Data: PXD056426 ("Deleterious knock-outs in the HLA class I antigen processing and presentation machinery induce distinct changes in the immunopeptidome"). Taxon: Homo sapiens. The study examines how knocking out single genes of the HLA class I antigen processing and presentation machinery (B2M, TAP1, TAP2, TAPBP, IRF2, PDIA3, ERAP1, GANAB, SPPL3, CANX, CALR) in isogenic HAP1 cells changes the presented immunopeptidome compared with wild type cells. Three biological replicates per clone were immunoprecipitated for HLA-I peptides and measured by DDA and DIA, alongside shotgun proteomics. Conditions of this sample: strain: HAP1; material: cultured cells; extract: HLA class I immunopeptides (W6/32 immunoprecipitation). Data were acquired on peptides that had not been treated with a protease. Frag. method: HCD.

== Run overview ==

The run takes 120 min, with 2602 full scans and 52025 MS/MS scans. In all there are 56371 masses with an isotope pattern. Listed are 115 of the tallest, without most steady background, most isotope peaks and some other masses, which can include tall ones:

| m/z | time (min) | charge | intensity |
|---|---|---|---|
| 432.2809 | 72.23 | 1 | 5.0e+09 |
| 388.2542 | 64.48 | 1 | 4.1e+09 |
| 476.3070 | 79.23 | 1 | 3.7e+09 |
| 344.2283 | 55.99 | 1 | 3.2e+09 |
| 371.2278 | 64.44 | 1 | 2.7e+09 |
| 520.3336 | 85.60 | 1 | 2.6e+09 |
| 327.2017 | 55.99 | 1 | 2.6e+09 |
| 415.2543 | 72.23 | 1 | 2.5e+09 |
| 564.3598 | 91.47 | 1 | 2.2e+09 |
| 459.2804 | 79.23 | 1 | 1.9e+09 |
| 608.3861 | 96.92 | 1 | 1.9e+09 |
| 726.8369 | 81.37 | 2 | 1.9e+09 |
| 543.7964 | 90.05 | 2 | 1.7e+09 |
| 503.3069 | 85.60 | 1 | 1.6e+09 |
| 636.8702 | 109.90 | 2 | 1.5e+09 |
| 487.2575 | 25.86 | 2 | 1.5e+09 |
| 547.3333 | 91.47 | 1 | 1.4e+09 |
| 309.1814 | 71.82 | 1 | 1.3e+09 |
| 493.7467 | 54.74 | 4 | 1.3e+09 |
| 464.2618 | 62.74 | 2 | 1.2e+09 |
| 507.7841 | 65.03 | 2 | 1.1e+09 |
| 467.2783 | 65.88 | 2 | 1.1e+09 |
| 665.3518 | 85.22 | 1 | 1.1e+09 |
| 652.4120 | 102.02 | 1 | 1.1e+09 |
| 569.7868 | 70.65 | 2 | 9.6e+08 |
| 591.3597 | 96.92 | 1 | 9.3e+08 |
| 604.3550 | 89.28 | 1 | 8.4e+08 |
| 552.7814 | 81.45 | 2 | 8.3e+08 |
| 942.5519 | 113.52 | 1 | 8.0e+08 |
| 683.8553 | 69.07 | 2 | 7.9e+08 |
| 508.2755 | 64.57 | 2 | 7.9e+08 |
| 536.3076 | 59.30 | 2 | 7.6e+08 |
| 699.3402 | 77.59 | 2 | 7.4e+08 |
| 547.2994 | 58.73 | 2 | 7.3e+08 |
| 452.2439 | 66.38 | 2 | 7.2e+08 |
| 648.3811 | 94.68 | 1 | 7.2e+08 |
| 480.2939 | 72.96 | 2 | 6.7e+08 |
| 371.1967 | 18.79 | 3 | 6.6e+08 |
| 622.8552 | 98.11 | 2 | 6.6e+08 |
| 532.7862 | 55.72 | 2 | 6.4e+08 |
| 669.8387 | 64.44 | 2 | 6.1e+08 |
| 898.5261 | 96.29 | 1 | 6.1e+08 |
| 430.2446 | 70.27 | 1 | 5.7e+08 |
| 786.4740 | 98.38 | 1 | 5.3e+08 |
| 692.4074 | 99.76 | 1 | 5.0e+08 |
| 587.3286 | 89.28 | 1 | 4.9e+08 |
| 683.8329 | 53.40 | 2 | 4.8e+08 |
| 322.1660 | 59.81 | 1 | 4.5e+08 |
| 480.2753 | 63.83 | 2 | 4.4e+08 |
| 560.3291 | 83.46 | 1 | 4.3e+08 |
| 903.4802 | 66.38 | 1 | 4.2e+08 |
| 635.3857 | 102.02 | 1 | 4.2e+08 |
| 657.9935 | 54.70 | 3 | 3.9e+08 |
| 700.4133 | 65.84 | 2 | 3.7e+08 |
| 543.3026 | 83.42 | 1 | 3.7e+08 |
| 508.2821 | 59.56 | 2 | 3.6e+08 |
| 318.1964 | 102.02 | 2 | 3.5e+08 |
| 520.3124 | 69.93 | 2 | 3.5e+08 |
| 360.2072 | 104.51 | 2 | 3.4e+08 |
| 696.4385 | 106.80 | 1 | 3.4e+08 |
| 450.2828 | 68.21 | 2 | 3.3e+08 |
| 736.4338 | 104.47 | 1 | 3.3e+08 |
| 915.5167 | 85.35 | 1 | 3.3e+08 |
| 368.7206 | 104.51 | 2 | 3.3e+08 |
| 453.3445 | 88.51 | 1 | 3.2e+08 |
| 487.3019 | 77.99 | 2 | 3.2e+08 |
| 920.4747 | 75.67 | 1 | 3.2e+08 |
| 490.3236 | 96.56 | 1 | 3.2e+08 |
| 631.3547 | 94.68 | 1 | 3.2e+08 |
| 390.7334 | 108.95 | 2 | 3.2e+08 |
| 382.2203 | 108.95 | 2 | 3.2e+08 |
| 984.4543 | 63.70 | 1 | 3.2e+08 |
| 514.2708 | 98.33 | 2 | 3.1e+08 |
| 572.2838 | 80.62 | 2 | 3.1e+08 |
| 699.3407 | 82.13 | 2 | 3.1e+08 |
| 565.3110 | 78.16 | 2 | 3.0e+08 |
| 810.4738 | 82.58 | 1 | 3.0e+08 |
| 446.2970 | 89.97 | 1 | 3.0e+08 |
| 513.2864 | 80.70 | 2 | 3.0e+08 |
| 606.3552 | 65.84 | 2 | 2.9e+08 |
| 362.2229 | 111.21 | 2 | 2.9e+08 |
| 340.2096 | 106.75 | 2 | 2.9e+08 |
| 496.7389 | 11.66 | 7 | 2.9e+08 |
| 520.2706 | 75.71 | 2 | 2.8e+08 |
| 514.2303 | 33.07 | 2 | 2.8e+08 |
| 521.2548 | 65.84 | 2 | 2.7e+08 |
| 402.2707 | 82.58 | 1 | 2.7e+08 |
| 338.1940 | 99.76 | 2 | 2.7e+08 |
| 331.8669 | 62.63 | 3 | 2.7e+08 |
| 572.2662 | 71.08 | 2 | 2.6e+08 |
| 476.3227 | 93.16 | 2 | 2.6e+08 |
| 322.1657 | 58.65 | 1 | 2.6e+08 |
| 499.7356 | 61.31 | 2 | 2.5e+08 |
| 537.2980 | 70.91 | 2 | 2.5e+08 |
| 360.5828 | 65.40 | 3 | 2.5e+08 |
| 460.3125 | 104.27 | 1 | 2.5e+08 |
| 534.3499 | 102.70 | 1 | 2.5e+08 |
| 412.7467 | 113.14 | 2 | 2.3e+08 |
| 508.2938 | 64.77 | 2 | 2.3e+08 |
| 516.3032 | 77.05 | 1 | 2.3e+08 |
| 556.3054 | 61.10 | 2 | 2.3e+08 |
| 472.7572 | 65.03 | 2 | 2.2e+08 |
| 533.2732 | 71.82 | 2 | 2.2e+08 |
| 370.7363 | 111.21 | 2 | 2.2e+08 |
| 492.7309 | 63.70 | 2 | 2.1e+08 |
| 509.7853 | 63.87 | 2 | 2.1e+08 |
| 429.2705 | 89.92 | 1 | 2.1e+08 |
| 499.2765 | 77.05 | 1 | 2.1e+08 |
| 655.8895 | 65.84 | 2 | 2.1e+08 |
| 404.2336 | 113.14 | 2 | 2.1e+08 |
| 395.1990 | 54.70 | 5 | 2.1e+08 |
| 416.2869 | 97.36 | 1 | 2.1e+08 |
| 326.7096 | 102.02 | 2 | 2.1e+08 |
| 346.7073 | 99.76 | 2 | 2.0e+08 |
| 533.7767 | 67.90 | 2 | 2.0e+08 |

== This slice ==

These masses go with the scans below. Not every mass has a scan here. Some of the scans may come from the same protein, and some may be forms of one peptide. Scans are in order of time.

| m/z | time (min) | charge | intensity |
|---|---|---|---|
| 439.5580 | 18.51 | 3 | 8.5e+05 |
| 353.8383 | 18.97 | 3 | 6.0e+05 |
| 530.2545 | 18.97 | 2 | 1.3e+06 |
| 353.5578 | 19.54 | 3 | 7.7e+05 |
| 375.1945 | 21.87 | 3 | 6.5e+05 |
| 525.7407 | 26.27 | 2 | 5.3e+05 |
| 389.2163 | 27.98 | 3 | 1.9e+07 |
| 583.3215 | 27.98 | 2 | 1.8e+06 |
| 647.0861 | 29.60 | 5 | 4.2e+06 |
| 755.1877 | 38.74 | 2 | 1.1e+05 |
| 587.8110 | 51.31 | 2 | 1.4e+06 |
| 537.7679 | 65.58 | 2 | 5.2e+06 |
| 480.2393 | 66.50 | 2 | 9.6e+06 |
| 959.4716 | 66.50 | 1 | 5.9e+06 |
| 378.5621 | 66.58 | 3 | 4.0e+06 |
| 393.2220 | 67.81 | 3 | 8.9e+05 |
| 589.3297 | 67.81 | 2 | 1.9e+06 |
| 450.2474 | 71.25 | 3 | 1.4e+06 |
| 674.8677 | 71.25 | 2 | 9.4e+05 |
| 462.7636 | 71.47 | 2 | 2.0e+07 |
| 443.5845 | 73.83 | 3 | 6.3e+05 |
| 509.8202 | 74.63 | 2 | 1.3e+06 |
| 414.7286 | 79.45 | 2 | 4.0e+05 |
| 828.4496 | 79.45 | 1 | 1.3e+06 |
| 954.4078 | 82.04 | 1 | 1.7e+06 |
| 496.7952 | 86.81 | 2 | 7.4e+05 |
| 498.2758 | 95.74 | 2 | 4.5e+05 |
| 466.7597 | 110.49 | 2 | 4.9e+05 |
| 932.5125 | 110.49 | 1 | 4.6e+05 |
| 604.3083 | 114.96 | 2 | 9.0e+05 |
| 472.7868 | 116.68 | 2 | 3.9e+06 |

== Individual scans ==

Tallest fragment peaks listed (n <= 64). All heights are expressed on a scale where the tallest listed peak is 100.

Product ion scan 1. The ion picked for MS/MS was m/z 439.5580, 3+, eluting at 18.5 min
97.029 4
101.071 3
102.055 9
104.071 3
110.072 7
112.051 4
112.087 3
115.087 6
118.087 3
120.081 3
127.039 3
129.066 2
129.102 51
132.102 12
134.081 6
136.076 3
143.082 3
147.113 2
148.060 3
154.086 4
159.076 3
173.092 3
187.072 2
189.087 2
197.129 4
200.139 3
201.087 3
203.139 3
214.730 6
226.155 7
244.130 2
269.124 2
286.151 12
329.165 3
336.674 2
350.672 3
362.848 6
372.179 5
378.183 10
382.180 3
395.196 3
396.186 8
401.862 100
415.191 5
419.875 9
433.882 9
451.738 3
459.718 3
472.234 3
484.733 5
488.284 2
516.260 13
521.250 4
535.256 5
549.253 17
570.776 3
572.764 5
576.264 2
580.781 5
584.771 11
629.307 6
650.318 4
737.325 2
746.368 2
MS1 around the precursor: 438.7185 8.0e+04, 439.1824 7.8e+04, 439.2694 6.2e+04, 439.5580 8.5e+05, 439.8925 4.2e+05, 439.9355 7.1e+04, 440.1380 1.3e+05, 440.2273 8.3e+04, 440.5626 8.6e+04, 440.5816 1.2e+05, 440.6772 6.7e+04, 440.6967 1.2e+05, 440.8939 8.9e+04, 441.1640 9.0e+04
Peak labels: y1 at 132.102, y2 at 203.139, y4 at 488.284, y6 at 746.368, y7^2+ at 451.738, y8^2+ at 516.260, y9^2+ at 580.781, b2 at 286.151, b3 at 415.191, b5^2+ at 350.672, b2-NH3 at 269.124, b7-NH3^2+ at 484.733, b8-NH3^2+ at 549.253, b9-NH3^2+ at 584.771, prec-NH3^3+ at 433.882, E immonium at 102.055, R-NH3 immonium at 112.087
Possible peptides:
- REEREEREAL 98%
Protein: UBX domain-containing protein 1 (UBXN1, Q04323)

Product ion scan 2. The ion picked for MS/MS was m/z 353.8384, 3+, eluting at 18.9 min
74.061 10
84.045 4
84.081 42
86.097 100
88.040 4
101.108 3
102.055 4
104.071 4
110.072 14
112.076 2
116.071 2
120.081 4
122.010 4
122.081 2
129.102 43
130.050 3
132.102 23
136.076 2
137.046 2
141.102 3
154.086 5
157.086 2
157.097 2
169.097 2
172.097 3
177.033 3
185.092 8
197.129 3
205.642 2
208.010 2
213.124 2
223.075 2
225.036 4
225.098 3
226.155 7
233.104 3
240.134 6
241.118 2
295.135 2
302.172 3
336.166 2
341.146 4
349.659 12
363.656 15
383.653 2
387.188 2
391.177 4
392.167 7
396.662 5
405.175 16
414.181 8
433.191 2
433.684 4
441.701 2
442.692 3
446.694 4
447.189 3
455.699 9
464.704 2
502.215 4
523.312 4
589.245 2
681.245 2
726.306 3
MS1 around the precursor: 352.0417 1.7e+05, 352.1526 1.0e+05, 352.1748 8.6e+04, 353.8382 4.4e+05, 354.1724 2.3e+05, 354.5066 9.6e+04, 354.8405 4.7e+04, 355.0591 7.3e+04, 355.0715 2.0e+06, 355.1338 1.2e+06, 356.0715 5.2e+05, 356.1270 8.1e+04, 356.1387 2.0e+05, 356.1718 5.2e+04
Peak labels: y1 at 132.102, b3 at 387.188, b4 at 502.215, b5 at 589.245, b6 at 726.306, b6^2+ at 363.656, b7^2+ at 414.181, b8^2+ at 464.704, b2-H2O at 240.134, b2-NH3 at 241.118, b3-H2O^2+ at 185.092, b7-H2O^2+ at 405.175, b8-H2O^2+ at 455.699, a1 at 101.108, internal-SH at 225.098, T immonium at 74.061, E-H2O immonium at 84.045, K-NH3 immonium at 84.081, L/I immonium at 86.097, D immonium at 88.040, E immonium at 102.055, H immonium at 110.072
Possible peptides:
- KEEDSHTTL 99%
Protein: Phospholipid phosphatase 1 (PLPP1, O14494)

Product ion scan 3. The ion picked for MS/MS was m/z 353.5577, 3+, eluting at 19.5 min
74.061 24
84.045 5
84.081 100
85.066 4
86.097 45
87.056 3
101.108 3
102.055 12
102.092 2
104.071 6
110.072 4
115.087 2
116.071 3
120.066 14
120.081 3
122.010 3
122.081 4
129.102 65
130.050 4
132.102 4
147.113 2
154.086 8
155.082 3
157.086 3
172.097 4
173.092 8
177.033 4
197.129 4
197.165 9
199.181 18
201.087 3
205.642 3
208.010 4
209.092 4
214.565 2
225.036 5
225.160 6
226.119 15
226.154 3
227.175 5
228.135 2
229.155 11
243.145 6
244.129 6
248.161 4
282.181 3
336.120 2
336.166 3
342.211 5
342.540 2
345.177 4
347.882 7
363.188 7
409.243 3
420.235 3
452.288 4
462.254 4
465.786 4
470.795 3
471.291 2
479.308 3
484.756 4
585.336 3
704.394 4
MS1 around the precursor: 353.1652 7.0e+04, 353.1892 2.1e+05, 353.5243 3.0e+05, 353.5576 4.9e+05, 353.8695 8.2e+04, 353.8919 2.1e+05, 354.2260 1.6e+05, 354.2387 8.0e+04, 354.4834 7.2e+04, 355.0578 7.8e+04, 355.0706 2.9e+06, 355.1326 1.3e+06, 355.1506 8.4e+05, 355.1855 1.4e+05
Peak labels: y1 at 120.066, y2 at 248.161, y3 at 363.188, y4 at 462.254, y6 at 704.394, y7^2+ at 409.243, y8^2+ at 465.786, y1-H2O at 102.055, y2-NH3^2+ at 116.071, y3-H2O at 345.177, y3-H2O^2+ at 173.092, b2-NH3 at 225.160, b4-NH3 at 452.288, b4-H2O^2+ at 226.154, a1 at 101.108, prec-NH3^3+ at 347.882, internal-NKV at 342.211, internal-KVDK at 471.291, T immonium at 74.061, K-NH3 immonium at 84.081, L/I immonium at 86.097, N immonium at 87.056
Possible peptides:
- KLINKVDKT 99%
Protein: Zinc finger protein 711 (ZNF711, Q9Y462)

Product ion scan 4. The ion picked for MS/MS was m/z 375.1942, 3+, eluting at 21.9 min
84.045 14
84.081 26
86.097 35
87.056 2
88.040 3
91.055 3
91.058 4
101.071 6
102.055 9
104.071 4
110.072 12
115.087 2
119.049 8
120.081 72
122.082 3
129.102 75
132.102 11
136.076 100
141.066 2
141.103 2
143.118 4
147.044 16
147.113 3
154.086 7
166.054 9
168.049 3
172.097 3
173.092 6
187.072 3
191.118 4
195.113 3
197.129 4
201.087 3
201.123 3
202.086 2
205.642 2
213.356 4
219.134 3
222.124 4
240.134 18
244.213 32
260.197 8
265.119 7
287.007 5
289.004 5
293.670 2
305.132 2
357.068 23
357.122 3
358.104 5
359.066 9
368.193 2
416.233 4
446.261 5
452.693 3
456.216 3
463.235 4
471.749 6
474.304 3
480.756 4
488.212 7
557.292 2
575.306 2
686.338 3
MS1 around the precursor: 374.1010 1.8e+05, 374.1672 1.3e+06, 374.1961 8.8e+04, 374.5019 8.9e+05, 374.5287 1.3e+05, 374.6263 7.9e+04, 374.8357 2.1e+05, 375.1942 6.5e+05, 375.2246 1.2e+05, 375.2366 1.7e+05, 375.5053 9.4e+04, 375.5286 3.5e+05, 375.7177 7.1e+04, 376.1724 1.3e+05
Peak labels: y1 at 132.102, y2 at 260.197, y4 at 446.261, y5 at 575.306, y7^2+ at 416.233, y8^2+ at 480.756, y5-H2O at 557.292, y6-NH3 at 686.338, y8-H2O^2+ at 471.749, a2 at 265.119, E-H2O immonium at 84.045, K-NH3 immonium at 84.081, L/I immonium at 86.097, Q immonium at 101.071, E immonium at 102.055, Y immonium at 136.076
Possible peptides:
- YEKQEGEKL 98%
Protein: General transcription and DNA repair factor IIH helicase subunit XPD (ERCC2, P18074)

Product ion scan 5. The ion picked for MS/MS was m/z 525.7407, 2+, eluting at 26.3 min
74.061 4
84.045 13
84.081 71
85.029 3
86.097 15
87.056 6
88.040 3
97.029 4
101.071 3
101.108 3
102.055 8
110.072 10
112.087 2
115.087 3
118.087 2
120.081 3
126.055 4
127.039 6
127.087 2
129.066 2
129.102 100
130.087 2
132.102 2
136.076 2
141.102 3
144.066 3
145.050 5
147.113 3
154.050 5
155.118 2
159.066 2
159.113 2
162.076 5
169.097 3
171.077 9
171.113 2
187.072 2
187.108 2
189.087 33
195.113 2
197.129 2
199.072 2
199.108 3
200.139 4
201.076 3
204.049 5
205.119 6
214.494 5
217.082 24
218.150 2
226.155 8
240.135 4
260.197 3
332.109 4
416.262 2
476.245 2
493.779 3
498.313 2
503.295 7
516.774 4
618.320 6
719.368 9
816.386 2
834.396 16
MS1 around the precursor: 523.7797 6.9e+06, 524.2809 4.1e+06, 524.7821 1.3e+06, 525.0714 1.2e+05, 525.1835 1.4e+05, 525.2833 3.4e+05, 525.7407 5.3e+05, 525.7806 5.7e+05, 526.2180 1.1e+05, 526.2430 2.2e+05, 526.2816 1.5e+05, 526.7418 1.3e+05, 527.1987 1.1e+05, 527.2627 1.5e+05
Peak labels: y1 at 132.102, y3 at 416.262, y4 at 503.295, y5 at 618.320, y6 at 719.368, y7 at 834.396, b2 at 217.082, b3 at 332.109, y7-H2O at 816.386, b2-H2O at 199.072, a2 at 189.087, T immonium at 74.061, E-H2O immonium at 84.045, L/I immonium at 86.097, D immonium at 88.040, Q immonium at 101.071, E immonium at 102.055, R-NH3 immonium at 112.087
Possible peptides:
- SEDTDSQRL 99%
Protein: Transcription factor E2F1 (E2F1, Q01094)

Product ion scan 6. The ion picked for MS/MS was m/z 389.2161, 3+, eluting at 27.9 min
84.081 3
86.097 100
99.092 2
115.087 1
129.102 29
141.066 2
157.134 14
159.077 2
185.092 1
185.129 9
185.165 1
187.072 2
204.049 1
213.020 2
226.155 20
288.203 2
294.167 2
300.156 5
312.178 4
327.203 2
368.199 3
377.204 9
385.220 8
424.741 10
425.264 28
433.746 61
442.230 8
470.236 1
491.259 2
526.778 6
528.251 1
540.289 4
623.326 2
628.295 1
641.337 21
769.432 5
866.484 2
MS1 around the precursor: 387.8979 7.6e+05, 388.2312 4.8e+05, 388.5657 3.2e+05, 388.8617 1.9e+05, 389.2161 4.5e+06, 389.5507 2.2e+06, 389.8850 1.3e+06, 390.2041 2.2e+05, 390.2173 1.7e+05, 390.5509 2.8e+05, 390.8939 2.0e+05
Peak labels: y2 at 288.203, y3 at 425.264, y4 at 540.289, y5 at 641.337, y6 at 769.432, y6^2+ at 385.220, y7 at 866.484, y7^2+ at 433.746, y8^2+ at 491.259, y9^2+ at 526.778, b2 at 185.129, b3 at 300.156, y5-H2O at 623.326, y7-H2O^2+ at 424.741, a2 at 157.134, internal-AD-CO at 159.077, internal-AD at 187.072, internal-PK at 226.155, internal-HR at 294.167, internal-PKT at 327.203, internal-DPKT at 442.230, K-NH3 immonium at 84.081, L/I immonium at 86.097
Possible peptides:
- IADPKTDHRL 99%
Protein: RNA transcription, translation and transport factor protein (RTRAF, Q9Y224)

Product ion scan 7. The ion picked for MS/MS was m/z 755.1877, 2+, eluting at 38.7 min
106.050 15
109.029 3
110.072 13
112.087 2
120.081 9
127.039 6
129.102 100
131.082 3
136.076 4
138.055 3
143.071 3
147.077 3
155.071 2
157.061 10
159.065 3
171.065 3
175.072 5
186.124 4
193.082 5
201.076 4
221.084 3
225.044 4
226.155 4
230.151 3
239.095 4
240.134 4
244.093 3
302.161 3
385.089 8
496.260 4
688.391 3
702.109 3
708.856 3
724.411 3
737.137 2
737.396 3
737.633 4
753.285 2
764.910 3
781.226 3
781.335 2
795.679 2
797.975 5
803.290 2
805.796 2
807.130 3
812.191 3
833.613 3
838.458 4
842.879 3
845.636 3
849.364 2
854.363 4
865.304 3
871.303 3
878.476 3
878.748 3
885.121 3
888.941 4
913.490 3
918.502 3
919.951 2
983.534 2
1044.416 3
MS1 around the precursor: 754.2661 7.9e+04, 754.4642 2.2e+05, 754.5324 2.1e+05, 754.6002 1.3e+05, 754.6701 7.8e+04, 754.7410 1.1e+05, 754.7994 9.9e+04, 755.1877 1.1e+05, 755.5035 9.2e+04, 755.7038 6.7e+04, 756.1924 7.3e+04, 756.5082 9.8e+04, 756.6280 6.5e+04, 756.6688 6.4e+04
Peak labels: nothing assigned
Possible peptides: no peptide assigned

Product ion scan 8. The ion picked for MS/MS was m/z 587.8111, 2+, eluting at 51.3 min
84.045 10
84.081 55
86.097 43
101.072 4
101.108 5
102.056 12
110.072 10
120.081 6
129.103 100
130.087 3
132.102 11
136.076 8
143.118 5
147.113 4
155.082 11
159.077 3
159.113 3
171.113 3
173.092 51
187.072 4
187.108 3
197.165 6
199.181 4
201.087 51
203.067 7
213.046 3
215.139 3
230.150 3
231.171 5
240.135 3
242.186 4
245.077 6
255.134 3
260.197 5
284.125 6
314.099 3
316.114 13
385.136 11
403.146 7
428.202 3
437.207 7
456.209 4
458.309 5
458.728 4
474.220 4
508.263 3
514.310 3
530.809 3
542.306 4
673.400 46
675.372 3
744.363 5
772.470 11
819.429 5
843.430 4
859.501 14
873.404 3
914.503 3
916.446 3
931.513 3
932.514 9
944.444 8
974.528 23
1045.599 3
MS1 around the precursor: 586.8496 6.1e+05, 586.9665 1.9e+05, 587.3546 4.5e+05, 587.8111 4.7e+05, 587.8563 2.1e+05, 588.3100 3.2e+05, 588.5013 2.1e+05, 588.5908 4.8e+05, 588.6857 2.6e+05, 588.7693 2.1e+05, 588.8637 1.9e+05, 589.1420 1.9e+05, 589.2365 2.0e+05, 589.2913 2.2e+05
Peak labels: y1 at 132.102, y2 at 231.171, y4 at 458.309, y6 at 673.400, y7 at 772.470, y8 at 859.501, y9 at 974.528, b2 at 201.087, b3 at 316.114, b4 at 403.146, b8 at 873.404, b8^2+ at 437.207, b9 at 944.444, b4-H2O at 385.136, b8-H2O^2+ at 428.202, a2 at 173.092, a9 at 916.446, internal-AV-CO at 143.118, internal-SV-CO at 159.113, internal-AV at 171.113, internal-SV at 187.108, internal-DS at 203.067, internal-ED at 245.077, E-H2O immonium at 84.045, L/I immonium at 86.097, Q immonium at 101.072, E immonium at 102.056
Possible peptides:
- AEDSVSQRAVL 99%
Protein: Probable ATP-dependent RNA helicase DDX56 (DDX56, Q9NY93)

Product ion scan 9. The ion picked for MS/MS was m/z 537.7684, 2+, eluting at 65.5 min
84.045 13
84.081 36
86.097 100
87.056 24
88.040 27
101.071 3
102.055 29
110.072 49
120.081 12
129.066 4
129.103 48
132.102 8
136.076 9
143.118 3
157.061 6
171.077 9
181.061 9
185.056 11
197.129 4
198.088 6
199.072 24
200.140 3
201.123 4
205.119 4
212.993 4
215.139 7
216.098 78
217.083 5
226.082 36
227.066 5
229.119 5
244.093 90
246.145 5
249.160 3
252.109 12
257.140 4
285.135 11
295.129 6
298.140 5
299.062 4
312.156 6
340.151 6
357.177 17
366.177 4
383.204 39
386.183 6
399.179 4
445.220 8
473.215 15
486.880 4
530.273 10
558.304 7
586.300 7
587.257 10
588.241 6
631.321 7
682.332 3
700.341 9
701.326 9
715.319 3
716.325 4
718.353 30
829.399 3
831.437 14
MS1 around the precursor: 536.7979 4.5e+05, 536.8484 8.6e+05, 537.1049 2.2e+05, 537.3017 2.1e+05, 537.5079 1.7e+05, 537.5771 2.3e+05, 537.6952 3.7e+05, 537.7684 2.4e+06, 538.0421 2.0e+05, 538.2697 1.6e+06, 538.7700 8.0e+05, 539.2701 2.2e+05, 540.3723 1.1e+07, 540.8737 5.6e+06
Peak labels: y1 at 132.102, y2 at 246.145, y3 at 383.204, y4 at 530.273, y5 at 631.321, y6 at 718.353, y7 at 831.437, b2 at 244.093, b3 at 357.177, y2-NH3 at 229.119, y3-NH3 at 366.177, y6-H2O at 700.341, y6-NH3 at 701.326, b2-H2O at 226.082, b2-NH3 at 227.066, b3-NH3 at 340.151, a1 at 87.056, a2 at 216.098, internal-IS at 201.123, internal-HN at 252.109, internal-FH-CO at 257.140, internal-FH at 285.135, internal-TFH at 386.183, internal-FHN at 399.179, internal-STFH at 473.215, E-H2O immonium at 84.045, L/I immonium at 86.097, E immonium at 102.055, H immonium at 110.072, F immonium at 120.081
Possible peptides:
- NEISTFHNL 99%
Protein: Glypican-3 (GPC3, P51654)

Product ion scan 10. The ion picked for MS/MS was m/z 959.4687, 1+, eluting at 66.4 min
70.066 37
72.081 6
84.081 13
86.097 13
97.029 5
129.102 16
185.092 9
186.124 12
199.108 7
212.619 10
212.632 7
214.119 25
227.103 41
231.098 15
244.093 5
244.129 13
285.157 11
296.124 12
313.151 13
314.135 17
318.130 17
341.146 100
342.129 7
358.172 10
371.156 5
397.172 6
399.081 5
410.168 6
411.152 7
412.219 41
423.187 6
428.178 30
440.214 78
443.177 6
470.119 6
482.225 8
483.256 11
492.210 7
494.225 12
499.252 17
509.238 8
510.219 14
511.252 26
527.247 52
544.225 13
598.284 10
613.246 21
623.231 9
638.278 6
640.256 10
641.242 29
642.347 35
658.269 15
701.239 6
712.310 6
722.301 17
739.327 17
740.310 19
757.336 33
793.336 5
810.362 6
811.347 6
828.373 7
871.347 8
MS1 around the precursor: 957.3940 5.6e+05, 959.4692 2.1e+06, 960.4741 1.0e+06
Peak labels: y6 at 642.347, b2 at 231.098, b3 at 318.130, b5 at 544.225, b6 at 658.269, b7 at 757.336, b8 at 828.373, b4-H2O at 397.172, b6-H2O at 640.256, b6-NH3 at 641.242, b7-H2O at 739.327, b7-NH3 at 740.310, b8-H2O at 810.362, b8-NH3 at 811.347, internal-NVA at 285.157, internal-ESP-H2O at 296.124, internal-ESP at 314.135, internal-PEN at 341.146, internal-SPEN at 428.178, internal-PENV at 440.214, internal-ESPE at 443.177, internal-PENVA at 511.252, P immonium at 70.066, V immonium at 72.081, L/I immonium at 86.097
Possible peptides:
- TESPENVAL 99%
Protein: U3 small nucleolar RNA-associated protein 25 homolog (UTP25, Q68CQ4)

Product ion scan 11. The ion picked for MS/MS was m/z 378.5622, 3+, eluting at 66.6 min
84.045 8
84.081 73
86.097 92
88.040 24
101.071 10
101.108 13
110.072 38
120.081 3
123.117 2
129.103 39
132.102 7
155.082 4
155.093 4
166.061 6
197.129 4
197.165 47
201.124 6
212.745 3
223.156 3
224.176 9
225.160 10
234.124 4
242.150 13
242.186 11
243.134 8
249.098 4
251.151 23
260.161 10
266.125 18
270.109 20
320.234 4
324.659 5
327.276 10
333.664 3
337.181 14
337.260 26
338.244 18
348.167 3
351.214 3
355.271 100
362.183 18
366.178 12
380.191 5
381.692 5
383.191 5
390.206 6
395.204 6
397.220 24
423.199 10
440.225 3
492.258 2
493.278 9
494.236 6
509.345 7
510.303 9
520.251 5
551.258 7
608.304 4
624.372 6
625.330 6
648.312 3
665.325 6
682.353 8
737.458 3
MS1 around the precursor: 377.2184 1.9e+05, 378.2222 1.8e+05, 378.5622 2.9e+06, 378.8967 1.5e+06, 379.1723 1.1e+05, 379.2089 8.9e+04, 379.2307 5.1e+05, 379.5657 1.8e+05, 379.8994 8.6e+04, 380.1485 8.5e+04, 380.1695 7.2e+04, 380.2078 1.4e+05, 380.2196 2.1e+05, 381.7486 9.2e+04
Peak labels: y1 at 132.102, y2 at 260.161, y3 at 397.220, y4 at 510.303, y5 at 625.330, y6 at 682.353, y7^2+ at 390.206, b2 at 242.186, b3 at 355.271, b5 at 509.345, b6 at 624.372, b7 at 737.458, y2-H2O at 242.150, y2-NH3 at 243.134, y3-NH3 at 380.191, y4-NH3 at 493.278, y5-NH3 at 608.304, y6-NH3 at 665.325, y7-NH3^2+ at 381.692, b2-H2O at 224.176, b2-NH3 at 225.160, b3-H2O at 337.260, b3-NH3 at 338.244, a1 at 101.108, a3 at 327.276, internal-PG at 155.082, internal-IH-CO at 223.156, internal-IH at 251.151, internal-HQ at 266.125, internal-PGD at 270.109, internal-DIH at 366.178, internal-LPGD at 383.191, internal-GDIH at 423.199, internal-DIHQ at 494.236, internal-PGDIH at 520.251, internal-PGDIHQ at 648.312, Q-NH3 immonium at 84.045, K-NH3 immonium at 84.081, L/I immonium at 86.097, D immonium at 88.040, Q immonium at 101.071, H immonium at 110.072
Possible peptides:
- KLLPGDIHQI 99%
Protein: Dedicator of cytokinesis protein 1 (DOCK1, Q14185)

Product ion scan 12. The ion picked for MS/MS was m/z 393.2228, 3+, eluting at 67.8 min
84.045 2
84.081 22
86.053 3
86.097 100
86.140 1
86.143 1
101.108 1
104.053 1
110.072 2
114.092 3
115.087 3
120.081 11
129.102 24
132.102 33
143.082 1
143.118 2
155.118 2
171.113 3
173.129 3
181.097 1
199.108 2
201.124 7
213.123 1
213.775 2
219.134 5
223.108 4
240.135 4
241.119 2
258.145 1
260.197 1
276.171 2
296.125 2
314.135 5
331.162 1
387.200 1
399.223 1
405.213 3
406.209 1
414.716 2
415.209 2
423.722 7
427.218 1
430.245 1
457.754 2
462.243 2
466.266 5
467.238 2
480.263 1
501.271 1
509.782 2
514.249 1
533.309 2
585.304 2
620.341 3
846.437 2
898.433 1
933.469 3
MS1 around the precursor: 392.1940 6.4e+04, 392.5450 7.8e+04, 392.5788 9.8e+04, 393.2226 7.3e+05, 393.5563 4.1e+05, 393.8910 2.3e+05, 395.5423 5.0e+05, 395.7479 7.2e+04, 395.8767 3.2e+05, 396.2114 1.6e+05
Peak labels: y1 at 132.102, y2 at 219.134, b2 at 258.145, b3 at 405.213, b4 at 533.309, b7 at 846.437, b7^2+ at 423.722, b8^2+ at 480.263, y1-H2O at 114.092, y2-H2O at 201.124, b2-H2O at 240.135, b2-NH3 at 241.119, b3-H2O at 387.200, b7-H2O^2+ at 414.716, b7-NH3^2+ at 415.209, a1 at 101.108, internal-PT-CO at 171.113, internal-PT-H2O at 181.097, internal-PT at 199.108, internal-FK at 276.171, internal-PTD-H2O at 296.125, internal-PTD at 314.135, internal-PTDI at 427.218, internal-PTDIS at 514.249, E-H2O immonium at 84.045, K-NH3 immonium at 84.081, L/I immonium at 86.097, F immonium at 120.081
Possible peptides:
- KEFKPTDISL 99%
Protein: Dedicator of cytokinesis protein 1 (DOCK1, Q14185)

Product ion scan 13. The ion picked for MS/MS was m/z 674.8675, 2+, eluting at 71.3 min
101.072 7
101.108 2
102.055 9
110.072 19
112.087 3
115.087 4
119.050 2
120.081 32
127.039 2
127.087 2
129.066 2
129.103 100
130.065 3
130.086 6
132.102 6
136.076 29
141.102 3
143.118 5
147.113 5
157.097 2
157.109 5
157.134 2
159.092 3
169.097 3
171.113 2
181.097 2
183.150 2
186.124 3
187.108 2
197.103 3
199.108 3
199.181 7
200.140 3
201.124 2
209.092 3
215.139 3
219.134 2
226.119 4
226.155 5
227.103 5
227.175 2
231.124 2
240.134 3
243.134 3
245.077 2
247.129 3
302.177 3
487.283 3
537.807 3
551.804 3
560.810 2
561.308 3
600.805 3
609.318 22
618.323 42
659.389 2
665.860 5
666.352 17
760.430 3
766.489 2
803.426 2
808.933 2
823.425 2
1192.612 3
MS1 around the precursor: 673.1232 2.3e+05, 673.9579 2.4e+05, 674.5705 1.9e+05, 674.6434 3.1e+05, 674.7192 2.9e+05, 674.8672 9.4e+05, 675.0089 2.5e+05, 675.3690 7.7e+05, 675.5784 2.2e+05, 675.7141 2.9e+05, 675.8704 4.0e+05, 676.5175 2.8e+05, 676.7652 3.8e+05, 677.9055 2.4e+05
Peak labels: y1 at 132.102, y2 at 247.129, y7 at 803.426, y10 at 1192.612, b5 at 659.389, b6 at 760.430, b8^2+ at 487.283, b9^2+ at 551.804, b10^2+ at 609.318, b10-NH3^2+ at 600.805, prec-H2O^2+ at 665.860, prec-NH3^2+ at 666.352, E immonium at 102.055, R-NH3 immonium at 112.087, F immonium at 120.081
Possible peptides:
- REFLLTGREDL 99%
Protein: Importin-4 (IPO4, Q8TEX9)

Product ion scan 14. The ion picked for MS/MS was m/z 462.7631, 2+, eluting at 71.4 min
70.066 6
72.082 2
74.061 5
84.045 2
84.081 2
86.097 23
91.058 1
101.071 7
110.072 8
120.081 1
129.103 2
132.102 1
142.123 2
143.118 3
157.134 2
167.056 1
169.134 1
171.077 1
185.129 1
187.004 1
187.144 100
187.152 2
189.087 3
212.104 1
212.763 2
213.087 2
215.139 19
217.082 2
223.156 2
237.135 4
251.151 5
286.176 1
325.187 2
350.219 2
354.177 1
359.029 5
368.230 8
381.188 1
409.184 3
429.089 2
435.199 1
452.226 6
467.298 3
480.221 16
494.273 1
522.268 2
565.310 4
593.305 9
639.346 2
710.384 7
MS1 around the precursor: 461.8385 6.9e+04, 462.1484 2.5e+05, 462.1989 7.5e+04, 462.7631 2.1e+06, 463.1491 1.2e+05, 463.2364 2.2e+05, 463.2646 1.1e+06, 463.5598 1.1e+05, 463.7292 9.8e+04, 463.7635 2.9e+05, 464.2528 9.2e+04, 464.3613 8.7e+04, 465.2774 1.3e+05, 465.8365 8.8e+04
Peak labels: y3 at 368.230, y4 at 467.298, y6 at 639.346, y7 at 710.384, b2 at 215.139, b3 at 286.176, y3-H2O at 350.219, b4-H2O at 325.187, a1 at 74.061, a2 at 187.144, internal-LA-CO at 157.134, internal-LA at 185.129, internal-HI-CO at 223.156, internal-VH at 237.135, internal-HI at 251.151, internal-GDVH at 409.184, V immonium at 72.082, L/I immonium at 86.097, H immonium at 110.072
Possible peptides:
- TLAGDVHIV 98%
Protein: Vacuolar protein sorting-associated protein 29 (VPS29, Q9UBQ0)

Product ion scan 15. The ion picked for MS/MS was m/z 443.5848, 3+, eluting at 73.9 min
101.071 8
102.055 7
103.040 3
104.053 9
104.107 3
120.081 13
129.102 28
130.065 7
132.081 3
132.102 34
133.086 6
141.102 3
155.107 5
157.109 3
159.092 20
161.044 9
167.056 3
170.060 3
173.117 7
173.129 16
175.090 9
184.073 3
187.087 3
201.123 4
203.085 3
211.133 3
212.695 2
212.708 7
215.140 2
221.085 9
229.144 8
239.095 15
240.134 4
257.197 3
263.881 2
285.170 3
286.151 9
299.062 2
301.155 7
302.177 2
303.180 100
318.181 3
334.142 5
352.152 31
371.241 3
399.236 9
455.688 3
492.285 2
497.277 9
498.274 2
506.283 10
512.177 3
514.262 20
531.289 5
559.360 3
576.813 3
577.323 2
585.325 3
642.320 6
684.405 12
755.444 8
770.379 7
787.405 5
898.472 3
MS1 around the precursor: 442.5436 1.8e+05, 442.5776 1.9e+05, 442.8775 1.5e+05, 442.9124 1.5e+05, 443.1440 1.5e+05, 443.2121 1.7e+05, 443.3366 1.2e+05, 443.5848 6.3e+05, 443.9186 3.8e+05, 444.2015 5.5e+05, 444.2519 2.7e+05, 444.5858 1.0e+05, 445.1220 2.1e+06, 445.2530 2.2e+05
Peak labels: y1 at 132.102, y2 at 318.181, y4 at 559.360, b2 at 286.151, b3 at 399.236, b4 at 514.262, b5 at 642.320, b6 at 770.379, b7 at 898.472, b8^2+ at 506.283, b8-H2O^2+ at 497.277, a3 at 371.241, Q immonium at 101.071, E immonium at 102.055, W immonium at 159.092
Possible peptides:
- RELDQQKLWL 99%
Protein: Transcription factor E2F5 (E2F5, Q15329)

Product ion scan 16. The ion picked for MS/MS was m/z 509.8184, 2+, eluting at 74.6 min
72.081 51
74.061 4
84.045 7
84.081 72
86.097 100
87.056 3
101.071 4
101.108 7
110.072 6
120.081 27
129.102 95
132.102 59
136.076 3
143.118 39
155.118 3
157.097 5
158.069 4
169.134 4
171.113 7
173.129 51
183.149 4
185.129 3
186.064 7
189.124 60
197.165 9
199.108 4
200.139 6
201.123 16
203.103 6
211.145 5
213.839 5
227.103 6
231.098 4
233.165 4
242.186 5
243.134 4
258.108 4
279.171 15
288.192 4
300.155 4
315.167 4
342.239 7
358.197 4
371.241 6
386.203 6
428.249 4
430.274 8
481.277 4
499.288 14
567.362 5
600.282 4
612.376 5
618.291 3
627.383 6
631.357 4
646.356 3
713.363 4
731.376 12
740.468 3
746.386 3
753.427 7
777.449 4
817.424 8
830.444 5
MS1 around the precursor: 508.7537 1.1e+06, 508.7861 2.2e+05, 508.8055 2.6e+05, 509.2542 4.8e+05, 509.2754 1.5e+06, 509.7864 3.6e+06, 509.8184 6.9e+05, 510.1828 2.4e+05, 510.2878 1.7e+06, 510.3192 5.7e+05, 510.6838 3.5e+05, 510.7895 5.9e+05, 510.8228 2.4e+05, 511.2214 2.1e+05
Peak labels: y1 at 132.102, y2 at 279.171, y7 at 777.449, b2 at 242.186, b4 at 428.249, b5 at 499.288, b6 at 627.383, b7 at 740.468, b5-H2O at 481.277, a1 at 101.108, internal-ADA at 258.108, internal-LAD at 300.155, internal-DAK at 315.167, internal-ADAK at 386.203, K-NH3 immonium at 84.081, L/I immonium at 86.097, F immonium at 120.081
Possible peptides:
- KLADAKIFL 99%
Protein: Nuclear prelamin A recognition factor (NARF, Q9UHQ1)
Apparently also in the isolation window: KMQETLVGL, 2+, precursor 509.79. Ions: y2 at 189.124, y3 at 288.192, b5 at 618.291, b6 at 731.376, b7 at 830.444

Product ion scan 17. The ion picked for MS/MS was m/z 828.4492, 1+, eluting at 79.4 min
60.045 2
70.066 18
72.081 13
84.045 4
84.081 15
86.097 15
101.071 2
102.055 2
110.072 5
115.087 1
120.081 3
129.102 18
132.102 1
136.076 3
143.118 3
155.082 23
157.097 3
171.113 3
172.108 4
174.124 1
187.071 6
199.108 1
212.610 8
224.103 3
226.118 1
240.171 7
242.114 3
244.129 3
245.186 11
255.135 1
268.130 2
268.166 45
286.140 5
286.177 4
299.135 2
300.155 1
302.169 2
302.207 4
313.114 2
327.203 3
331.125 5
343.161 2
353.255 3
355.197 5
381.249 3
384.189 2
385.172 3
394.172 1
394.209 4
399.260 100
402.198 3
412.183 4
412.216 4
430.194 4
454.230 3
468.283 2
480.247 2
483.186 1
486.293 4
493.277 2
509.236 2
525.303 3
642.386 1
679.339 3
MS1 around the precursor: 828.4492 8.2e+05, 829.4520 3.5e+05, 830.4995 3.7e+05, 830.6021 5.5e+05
Peak labels: y1 at 132.102, y2 at 245.186, y3 at 302.207, y4 at 399.260, y5 at 486.293, y7 at 642.386, b2 at 187.071, b3 at 286.140, b4 at 343.161, b5 at 430.194, y4-H2O at 381.249, y5-H2O at 468.283, y6-H2O at 525.303, b5-H2O at 412.183, b6-H2O at 509.236, b8-H2O at 679.339, a5 at 402.198, internal-VG-CO at 129.102, internal-GL-CO at 143.118, internal-PG at 155.082, internal-VG at 157.097, internal-GL at 171.113, internal-GSP-H2O at 224.103, internal-VGS-H2O at 226.118, internal-GSP at 242.114, internal-VGS at 244.129, internal-PGL at 268.166, internal-GSPG at 299.135, internal-SPGL at 355.197, S immonium at 60.045, P immonium at 70.066, V immonium at 72.081, E-H2O immonium at 84.045, L/I immonium at 86.097, E immonium at 102.055
Possible peptides:
- GEVGSPGLL 99%
Protein: Importin-4 (IPO4, Q8TEX9)

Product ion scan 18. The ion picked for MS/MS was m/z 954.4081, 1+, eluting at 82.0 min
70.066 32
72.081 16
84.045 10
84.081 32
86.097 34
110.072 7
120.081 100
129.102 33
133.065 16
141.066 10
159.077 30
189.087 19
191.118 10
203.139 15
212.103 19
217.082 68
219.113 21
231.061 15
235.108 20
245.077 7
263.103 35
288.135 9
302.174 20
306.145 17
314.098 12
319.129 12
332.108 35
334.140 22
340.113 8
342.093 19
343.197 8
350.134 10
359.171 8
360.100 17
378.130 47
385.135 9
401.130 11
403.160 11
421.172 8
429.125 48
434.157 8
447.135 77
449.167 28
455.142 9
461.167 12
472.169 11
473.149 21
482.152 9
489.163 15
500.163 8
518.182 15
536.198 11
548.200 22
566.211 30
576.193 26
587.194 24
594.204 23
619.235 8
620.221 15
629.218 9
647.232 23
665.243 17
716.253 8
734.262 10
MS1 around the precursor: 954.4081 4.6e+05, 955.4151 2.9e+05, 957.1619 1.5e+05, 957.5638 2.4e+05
Peak labels: y2 at 203.139, b2 at 217.082, b3 at 332.108, b4 at 447.135, b5 at 594.204, b6 at 665.243, y4-H2O at 343.197, b4-H2O at 429.125, b5-H2O at 576.193, b6-H2O at 647.232, b7-H2O at 734.262, a2 at 189.087, a5 at 566.211, internal-FAS-H2O at 288.135, internal-FAS at 306.145, internal-DFA at 334.140, internal-DDF at 378.130, internal-DFAS at 421.172, internal-DDFA at 449.167, E-H2O immonium at 84.045, L/I immonium at 86.097, F immonium at 120.081
Possible peptides:
- SEDDFASAL 99%
Protein: Tetratricopeptide repeat protein 14 (TTC14, Q96N46)

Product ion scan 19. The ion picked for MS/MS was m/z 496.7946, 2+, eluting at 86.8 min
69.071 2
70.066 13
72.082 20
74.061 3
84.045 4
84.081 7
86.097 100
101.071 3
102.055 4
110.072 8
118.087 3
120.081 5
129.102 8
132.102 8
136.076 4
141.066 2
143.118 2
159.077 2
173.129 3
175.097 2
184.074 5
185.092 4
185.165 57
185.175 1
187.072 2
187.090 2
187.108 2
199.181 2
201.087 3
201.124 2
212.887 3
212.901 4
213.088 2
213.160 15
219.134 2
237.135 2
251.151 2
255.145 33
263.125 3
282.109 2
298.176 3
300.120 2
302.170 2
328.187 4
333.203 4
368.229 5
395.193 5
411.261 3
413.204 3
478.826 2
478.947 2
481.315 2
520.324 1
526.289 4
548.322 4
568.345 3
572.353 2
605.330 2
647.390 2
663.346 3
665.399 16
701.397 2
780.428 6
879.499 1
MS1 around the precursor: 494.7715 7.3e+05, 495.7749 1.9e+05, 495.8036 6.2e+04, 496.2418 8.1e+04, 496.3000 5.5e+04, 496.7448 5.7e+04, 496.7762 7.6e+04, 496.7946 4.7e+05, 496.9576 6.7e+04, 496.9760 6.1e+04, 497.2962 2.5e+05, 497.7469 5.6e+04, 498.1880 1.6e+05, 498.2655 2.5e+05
Peak labels: y1 at 118.087, y2 at 255.145, y3 at 368.229, y4 at 481.315, y5 at 568.345, y6 at 665.399, y6^2+ at 333.203, y7 at 780.428, y8 at 879.499, b2 at 213.160, b3 at 328.187, y2-H2O at 237.135, y6-H2O at 647.390, a2 at 185.165, internal-SL-CO at 173.129, internal-PS at 185.092, internal-SL at 201.124, internal-DP at 213.088, internal-IH at 251.151, internal-DPS-H2O at 282.109, internal-PSL at 298.176, internal-DPS at 300.120, internal-PSLI at 411.261, internal-DPSL at 413.204, internal-PSLIH at 548.322, P immonium at 70.066, V immonium at 72.082, L/I immonium at 86.097, H immonium at 110.072
Possible peptides:
- IVDPSLIHV 99%
Protein: Lysine-specific demethylase 3A (KDM3A, Q9Y4C1)

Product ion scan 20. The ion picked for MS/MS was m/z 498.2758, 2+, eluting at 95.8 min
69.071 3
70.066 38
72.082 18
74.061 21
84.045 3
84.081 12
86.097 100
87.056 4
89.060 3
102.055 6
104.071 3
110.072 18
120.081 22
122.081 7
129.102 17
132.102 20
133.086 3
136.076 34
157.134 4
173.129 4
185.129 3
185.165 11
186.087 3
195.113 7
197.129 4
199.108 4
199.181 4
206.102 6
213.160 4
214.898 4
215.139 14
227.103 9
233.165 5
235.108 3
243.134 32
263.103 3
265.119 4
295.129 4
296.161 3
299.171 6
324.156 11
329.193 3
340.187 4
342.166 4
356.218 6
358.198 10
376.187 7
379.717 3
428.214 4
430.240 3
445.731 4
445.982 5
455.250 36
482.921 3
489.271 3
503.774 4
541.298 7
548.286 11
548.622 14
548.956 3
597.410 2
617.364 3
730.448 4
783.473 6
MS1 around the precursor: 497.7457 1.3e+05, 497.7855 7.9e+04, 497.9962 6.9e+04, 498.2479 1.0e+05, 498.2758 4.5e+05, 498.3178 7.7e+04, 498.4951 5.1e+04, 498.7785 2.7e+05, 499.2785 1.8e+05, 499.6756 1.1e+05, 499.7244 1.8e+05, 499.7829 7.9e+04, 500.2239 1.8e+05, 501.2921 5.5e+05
Peak labels: y1 at 132.102, y3 at 358.198, y4 at 455.250, b2 at 243.134, b3 at 356.218, b5 at 541.298, y3-H2O at 340.187, a2 at 215.139, prec-H2O^2+ at 489.271, internal-IA-CO at 157.134, internal-IA at 185.129, internal-AN at 186.087, internal-PP at 195.113, internal-PE-CO at 199.108, internal-PE at 227.103, internal-IAN at 299.171, internal-PPE at 324.156, internal-EIAN at 428.214, P immonium at 70.066, E-H2O immonium at 84.045, L/I immonium at 86.097, N immonium at 87.056, E immonium at 102.055
Possible peptides:
- LEIANPPEL 99%
Protein: Lysine-specific demethylase 3A (KDM3A, Q9Y4C1)

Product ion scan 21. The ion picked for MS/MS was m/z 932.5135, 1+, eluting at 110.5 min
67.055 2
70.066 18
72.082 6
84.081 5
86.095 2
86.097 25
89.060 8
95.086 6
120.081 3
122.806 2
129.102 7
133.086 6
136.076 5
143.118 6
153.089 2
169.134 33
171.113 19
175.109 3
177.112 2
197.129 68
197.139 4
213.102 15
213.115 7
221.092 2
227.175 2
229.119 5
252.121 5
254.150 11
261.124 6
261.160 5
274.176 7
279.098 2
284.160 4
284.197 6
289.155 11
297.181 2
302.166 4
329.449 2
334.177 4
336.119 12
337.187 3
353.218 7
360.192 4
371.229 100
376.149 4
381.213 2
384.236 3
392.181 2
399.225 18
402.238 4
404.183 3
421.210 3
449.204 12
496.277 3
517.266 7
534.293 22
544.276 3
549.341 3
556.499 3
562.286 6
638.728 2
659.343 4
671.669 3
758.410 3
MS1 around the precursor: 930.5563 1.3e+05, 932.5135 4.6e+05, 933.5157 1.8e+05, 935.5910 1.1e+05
Peak labels: y2 at 175.109, y3 at 274.176, y4 at 371.229, y5 at 534.293, b2 at 171.113, b3 at 284.197, b4 at 399.225, b5 at 562.286, b6 at 659.343, b7 at 758.410, y4-H2O at 353.218, b4-H2O at 381.213, b5-H2O at 544.276, a2 at 143.118, internal-PV-CO at 169.134, internal-PV at 197.129, internal-LL at 227.175, internal-LD at 229.119, internal-PVG at 254.150, internal-YP at 261.124, internal-DY at 279.098, internal-YPV at 360.192, internal-DYP at 376.149, internal-LDY at 392.181, P immonium at 70.066, V immonium at 72.082, L/I immonium at 86.097, Y immonium at 136.076
Possible peptides:
- GLLDYPVGV 99%
Protein: Storkhead-box protein 1 (STOX1, Q6ZVD7)

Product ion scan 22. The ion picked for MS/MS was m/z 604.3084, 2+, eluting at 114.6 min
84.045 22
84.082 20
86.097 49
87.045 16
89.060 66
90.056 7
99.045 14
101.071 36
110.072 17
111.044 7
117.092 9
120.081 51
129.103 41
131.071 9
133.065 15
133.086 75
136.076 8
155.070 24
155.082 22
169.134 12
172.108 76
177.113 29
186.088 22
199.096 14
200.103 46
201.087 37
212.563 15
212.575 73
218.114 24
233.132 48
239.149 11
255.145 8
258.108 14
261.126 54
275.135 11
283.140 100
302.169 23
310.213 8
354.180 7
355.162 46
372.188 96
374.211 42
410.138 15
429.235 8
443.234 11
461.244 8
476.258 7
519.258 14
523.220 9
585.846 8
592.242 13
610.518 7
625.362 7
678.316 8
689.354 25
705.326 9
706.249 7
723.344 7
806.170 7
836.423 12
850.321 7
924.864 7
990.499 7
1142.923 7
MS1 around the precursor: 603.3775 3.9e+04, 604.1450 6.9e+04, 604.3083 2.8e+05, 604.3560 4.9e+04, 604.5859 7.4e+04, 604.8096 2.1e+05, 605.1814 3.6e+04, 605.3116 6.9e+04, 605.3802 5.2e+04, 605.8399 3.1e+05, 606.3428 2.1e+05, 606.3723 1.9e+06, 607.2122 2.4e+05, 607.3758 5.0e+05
Peak labels: y1 at 90.056, y2 at 218.114, y3 at 275.135, y4 at 372.188, y5 at 519.258, b2 at 261.126, b3 at 374.211, b4 at 461.244, b6 at 689.354, b7 at 836.423, b9 at 990.499, y2-H2O at 200.103, y2-NH3 at 201.087, y3-NH3 at 258.108, y4-H2O at 354.180, y4-NH3 at 355.162, b3-CH4SO at 310.213, b4-H2O at 443.234, a2 at 233.132, internal-PGQ at 283.140, internal-LSLD at 429.235, Q-NH3 immonium at 84.045, L/I immonium at 86.097, Q immonium at 101.071, F immonium at 120.081
Possible peptides:
- M(+15.99)LLSLDFPGQA 99%
Protein: Glypican-3 (GPC3, P51654)

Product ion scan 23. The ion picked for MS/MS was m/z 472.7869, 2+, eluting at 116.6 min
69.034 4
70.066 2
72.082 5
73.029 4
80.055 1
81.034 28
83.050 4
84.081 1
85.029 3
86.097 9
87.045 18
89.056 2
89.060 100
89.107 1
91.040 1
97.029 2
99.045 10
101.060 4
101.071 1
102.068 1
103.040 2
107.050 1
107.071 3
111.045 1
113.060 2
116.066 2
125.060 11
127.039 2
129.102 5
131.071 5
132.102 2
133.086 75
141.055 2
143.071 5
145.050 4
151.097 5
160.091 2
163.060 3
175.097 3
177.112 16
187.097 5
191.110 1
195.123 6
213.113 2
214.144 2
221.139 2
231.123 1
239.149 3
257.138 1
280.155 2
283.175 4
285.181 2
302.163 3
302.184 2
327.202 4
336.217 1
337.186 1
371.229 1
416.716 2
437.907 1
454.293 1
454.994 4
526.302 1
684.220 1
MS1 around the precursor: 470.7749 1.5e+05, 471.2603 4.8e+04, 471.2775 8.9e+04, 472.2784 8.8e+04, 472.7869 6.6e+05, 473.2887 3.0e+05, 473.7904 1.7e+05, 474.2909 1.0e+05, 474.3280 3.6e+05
Peak labels: nothing assigned
Possible peptides: not identified

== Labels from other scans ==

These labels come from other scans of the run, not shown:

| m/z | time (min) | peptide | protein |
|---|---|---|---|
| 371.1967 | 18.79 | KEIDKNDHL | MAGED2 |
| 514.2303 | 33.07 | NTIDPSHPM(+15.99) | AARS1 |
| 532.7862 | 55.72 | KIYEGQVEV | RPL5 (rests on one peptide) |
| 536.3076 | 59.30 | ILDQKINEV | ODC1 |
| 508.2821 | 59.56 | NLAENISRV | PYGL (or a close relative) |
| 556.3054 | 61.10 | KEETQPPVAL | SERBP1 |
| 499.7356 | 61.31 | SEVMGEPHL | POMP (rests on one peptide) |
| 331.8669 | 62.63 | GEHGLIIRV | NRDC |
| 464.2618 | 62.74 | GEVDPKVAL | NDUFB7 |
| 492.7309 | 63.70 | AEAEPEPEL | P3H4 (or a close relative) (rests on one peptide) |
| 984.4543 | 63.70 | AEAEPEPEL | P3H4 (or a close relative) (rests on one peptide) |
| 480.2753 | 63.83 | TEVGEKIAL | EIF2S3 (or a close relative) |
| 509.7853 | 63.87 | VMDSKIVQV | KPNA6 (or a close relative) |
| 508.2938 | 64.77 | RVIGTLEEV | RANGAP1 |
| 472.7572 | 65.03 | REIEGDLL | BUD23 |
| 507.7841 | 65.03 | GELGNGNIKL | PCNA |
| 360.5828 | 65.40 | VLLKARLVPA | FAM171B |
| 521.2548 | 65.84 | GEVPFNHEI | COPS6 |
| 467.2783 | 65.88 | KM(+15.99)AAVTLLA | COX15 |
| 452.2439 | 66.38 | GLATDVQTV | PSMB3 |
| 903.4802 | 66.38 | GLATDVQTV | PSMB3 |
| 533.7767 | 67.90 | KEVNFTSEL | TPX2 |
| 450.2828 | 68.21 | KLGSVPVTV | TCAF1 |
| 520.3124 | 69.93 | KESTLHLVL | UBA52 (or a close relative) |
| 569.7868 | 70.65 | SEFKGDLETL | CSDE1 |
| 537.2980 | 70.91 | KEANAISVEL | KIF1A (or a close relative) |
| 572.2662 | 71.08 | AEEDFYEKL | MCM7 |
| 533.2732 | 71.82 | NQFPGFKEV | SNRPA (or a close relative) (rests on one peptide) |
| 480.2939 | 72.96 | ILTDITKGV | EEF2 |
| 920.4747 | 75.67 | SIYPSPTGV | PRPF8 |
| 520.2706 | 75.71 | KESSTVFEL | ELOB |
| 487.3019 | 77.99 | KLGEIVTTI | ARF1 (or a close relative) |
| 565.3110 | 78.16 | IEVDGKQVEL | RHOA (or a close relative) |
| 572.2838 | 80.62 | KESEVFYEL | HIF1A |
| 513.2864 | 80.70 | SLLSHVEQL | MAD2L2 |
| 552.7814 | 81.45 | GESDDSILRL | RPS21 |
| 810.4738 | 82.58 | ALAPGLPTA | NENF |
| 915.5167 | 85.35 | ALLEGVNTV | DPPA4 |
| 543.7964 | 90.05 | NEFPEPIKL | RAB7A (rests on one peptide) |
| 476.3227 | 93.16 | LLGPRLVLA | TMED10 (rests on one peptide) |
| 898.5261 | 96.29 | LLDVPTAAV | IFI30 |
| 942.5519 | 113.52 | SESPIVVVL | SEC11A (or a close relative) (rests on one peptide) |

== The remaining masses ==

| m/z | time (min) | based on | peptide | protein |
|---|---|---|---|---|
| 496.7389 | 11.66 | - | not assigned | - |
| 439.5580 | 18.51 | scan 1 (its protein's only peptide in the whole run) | REEREEREAL | UBXN1 (rests on one peptide) |
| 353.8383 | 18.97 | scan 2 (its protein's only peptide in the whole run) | KEEDSHTTL | PLPP1 (rests on one peptide) |
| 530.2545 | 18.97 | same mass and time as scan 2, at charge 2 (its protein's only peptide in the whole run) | KEEDSHTTL | PLPP1 (rests on one peptide) |
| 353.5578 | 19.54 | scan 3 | KLINKVDKT | ZNF711 |
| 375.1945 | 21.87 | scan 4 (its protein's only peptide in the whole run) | YEKQEGEKL | ERCC2 (rests on one peptide) |
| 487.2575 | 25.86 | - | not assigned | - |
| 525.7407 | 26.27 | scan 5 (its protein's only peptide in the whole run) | SEDTDSQRL | E2F1 (rests on one peptide) |
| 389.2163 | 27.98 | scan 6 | IADPKTDHRL | RTRAF |
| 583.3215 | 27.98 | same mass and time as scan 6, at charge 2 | IADPKTDHRL | RTRAF |
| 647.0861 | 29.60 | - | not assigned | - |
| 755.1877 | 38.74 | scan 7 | not assigned | - |
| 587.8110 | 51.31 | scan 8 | AEDSVSQRAVL | DDX56 |
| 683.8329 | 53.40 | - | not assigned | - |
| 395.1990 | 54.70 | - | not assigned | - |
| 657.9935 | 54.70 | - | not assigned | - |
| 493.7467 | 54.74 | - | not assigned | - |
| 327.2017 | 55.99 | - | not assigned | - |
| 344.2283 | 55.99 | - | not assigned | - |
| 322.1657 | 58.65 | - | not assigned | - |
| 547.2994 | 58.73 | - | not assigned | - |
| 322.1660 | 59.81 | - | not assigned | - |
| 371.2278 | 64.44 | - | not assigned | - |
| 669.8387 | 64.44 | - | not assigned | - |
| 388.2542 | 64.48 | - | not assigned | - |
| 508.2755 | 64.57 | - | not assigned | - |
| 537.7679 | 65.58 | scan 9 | NEISTFHNL | GPC3 |
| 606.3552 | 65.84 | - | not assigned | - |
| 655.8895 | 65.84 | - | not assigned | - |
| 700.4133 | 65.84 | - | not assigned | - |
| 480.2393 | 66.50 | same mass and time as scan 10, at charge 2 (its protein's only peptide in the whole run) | TESPENVAL | UTP25 (rests on one peptide) |
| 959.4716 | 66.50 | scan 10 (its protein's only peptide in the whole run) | TESPENVAL | UTP25 (rests on one peptide) |
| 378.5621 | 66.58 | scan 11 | KLLPGDIHQI | DOCK1 |
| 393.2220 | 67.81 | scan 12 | KEFKPTDISL | DOCK1 |
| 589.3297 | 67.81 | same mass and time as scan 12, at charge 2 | KEFKPTDISL | DOCK1 |
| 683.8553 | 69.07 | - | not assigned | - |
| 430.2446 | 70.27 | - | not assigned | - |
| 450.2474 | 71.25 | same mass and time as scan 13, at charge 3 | REFLLTGREDL | IPO4 |
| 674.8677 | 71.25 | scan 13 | REFLLTGREDL | IPO4 |
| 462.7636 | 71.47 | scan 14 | TLAGDVHIV | VPS29 |
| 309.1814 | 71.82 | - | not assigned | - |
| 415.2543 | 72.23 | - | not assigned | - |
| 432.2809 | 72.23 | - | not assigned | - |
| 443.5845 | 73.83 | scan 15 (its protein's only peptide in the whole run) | RELDQQKLWL | E2F5 (rests on one peptide) |
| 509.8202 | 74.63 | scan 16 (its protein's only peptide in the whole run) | KLADAKIFL | NARF (rests on one peptide) |
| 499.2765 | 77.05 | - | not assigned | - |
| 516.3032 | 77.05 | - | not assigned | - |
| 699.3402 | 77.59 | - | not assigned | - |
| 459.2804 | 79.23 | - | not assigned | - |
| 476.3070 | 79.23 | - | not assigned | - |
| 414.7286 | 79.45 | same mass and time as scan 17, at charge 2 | GEVGSPGLL | IPO4 |
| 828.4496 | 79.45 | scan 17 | GEVGSPGLL | IPO4 |
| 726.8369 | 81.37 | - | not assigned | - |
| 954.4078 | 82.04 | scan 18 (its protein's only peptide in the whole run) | SEDDFASAL | TTC14 (rests on one peptide) |
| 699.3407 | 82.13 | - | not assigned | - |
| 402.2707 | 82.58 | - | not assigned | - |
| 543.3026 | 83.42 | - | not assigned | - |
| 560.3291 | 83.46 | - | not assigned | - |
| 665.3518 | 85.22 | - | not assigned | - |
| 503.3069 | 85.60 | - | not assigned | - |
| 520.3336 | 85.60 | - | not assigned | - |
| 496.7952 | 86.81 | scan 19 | IVDPSLIHV | KDM3A |
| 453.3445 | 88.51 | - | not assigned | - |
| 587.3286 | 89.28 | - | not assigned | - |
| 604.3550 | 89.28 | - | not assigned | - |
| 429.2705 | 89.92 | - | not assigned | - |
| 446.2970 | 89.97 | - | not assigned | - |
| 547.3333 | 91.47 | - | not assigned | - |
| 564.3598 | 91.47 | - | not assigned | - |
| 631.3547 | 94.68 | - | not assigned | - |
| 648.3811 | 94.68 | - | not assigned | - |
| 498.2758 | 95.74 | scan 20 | LEIANPPEL | KDM3A |
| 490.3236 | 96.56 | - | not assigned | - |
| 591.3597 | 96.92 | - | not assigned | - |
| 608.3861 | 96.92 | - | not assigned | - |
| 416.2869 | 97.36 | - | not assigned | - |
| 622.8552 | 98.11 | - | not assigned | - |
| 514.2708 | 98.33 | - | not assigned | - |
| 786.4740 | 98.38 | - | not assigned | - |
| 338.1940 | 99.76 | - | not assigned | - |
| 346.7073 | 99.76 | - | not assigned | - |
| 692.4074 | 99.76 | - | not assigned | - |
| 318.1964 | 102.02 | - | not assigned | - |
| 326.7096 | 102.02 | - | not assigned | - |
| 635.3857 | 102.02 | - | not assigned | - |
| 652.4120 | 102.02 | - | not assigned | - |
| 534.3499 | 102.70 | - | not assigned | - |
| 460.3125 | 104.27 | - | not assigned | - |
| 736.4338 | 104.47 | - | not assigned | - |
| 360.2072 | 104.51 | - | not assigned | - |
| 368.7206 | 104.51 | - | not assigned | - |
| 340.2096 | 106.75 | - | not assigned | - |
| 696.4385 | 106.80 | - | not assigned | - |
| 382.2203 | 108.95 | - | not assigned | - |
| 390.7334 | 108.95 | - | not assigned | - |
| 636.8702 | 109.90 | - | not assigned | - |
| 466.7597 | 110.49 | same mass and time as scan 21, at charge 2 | GLLDYPVGV | STOX1 |
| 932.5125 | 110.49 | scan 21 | GLLDYPVGV | STOX1 |
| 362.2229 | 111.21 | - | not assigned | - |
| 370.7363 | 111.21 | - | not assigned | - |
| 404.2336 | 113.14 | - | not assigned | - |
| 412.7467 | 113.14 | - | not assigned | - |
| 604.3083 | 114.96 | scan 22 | M(+15.99)LLSLDFPGQA | GPC3 |
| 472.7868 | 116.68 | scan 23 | not assigned | - |

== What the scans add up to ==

- Scans 9 and 22: 2 peptides of Glypican-3 (GPC3, P51654). These scans cover residues 14-24 and 547-555 of its 580 residues.
- Scans 11 and 12: 2 peptides of Dedicator of cytokinesis protein 1 (DOCK1, Q14185). These scans cover residues 386-395 and 1712-1721 of its 1865 residues.
- Scans 13 and 17: 2 peptides of Importin-4 (IPO4, Q8TEX9). These scans cover residues 169-177 and 527-537 of its 1081 residues.
- Scans 19 and 20: 2 peptides of Lysine-specific demethylase 3A (KDM3A, Q9Y4C1). These scans cover residues 233-241 and 428-436 of its 1321 residues.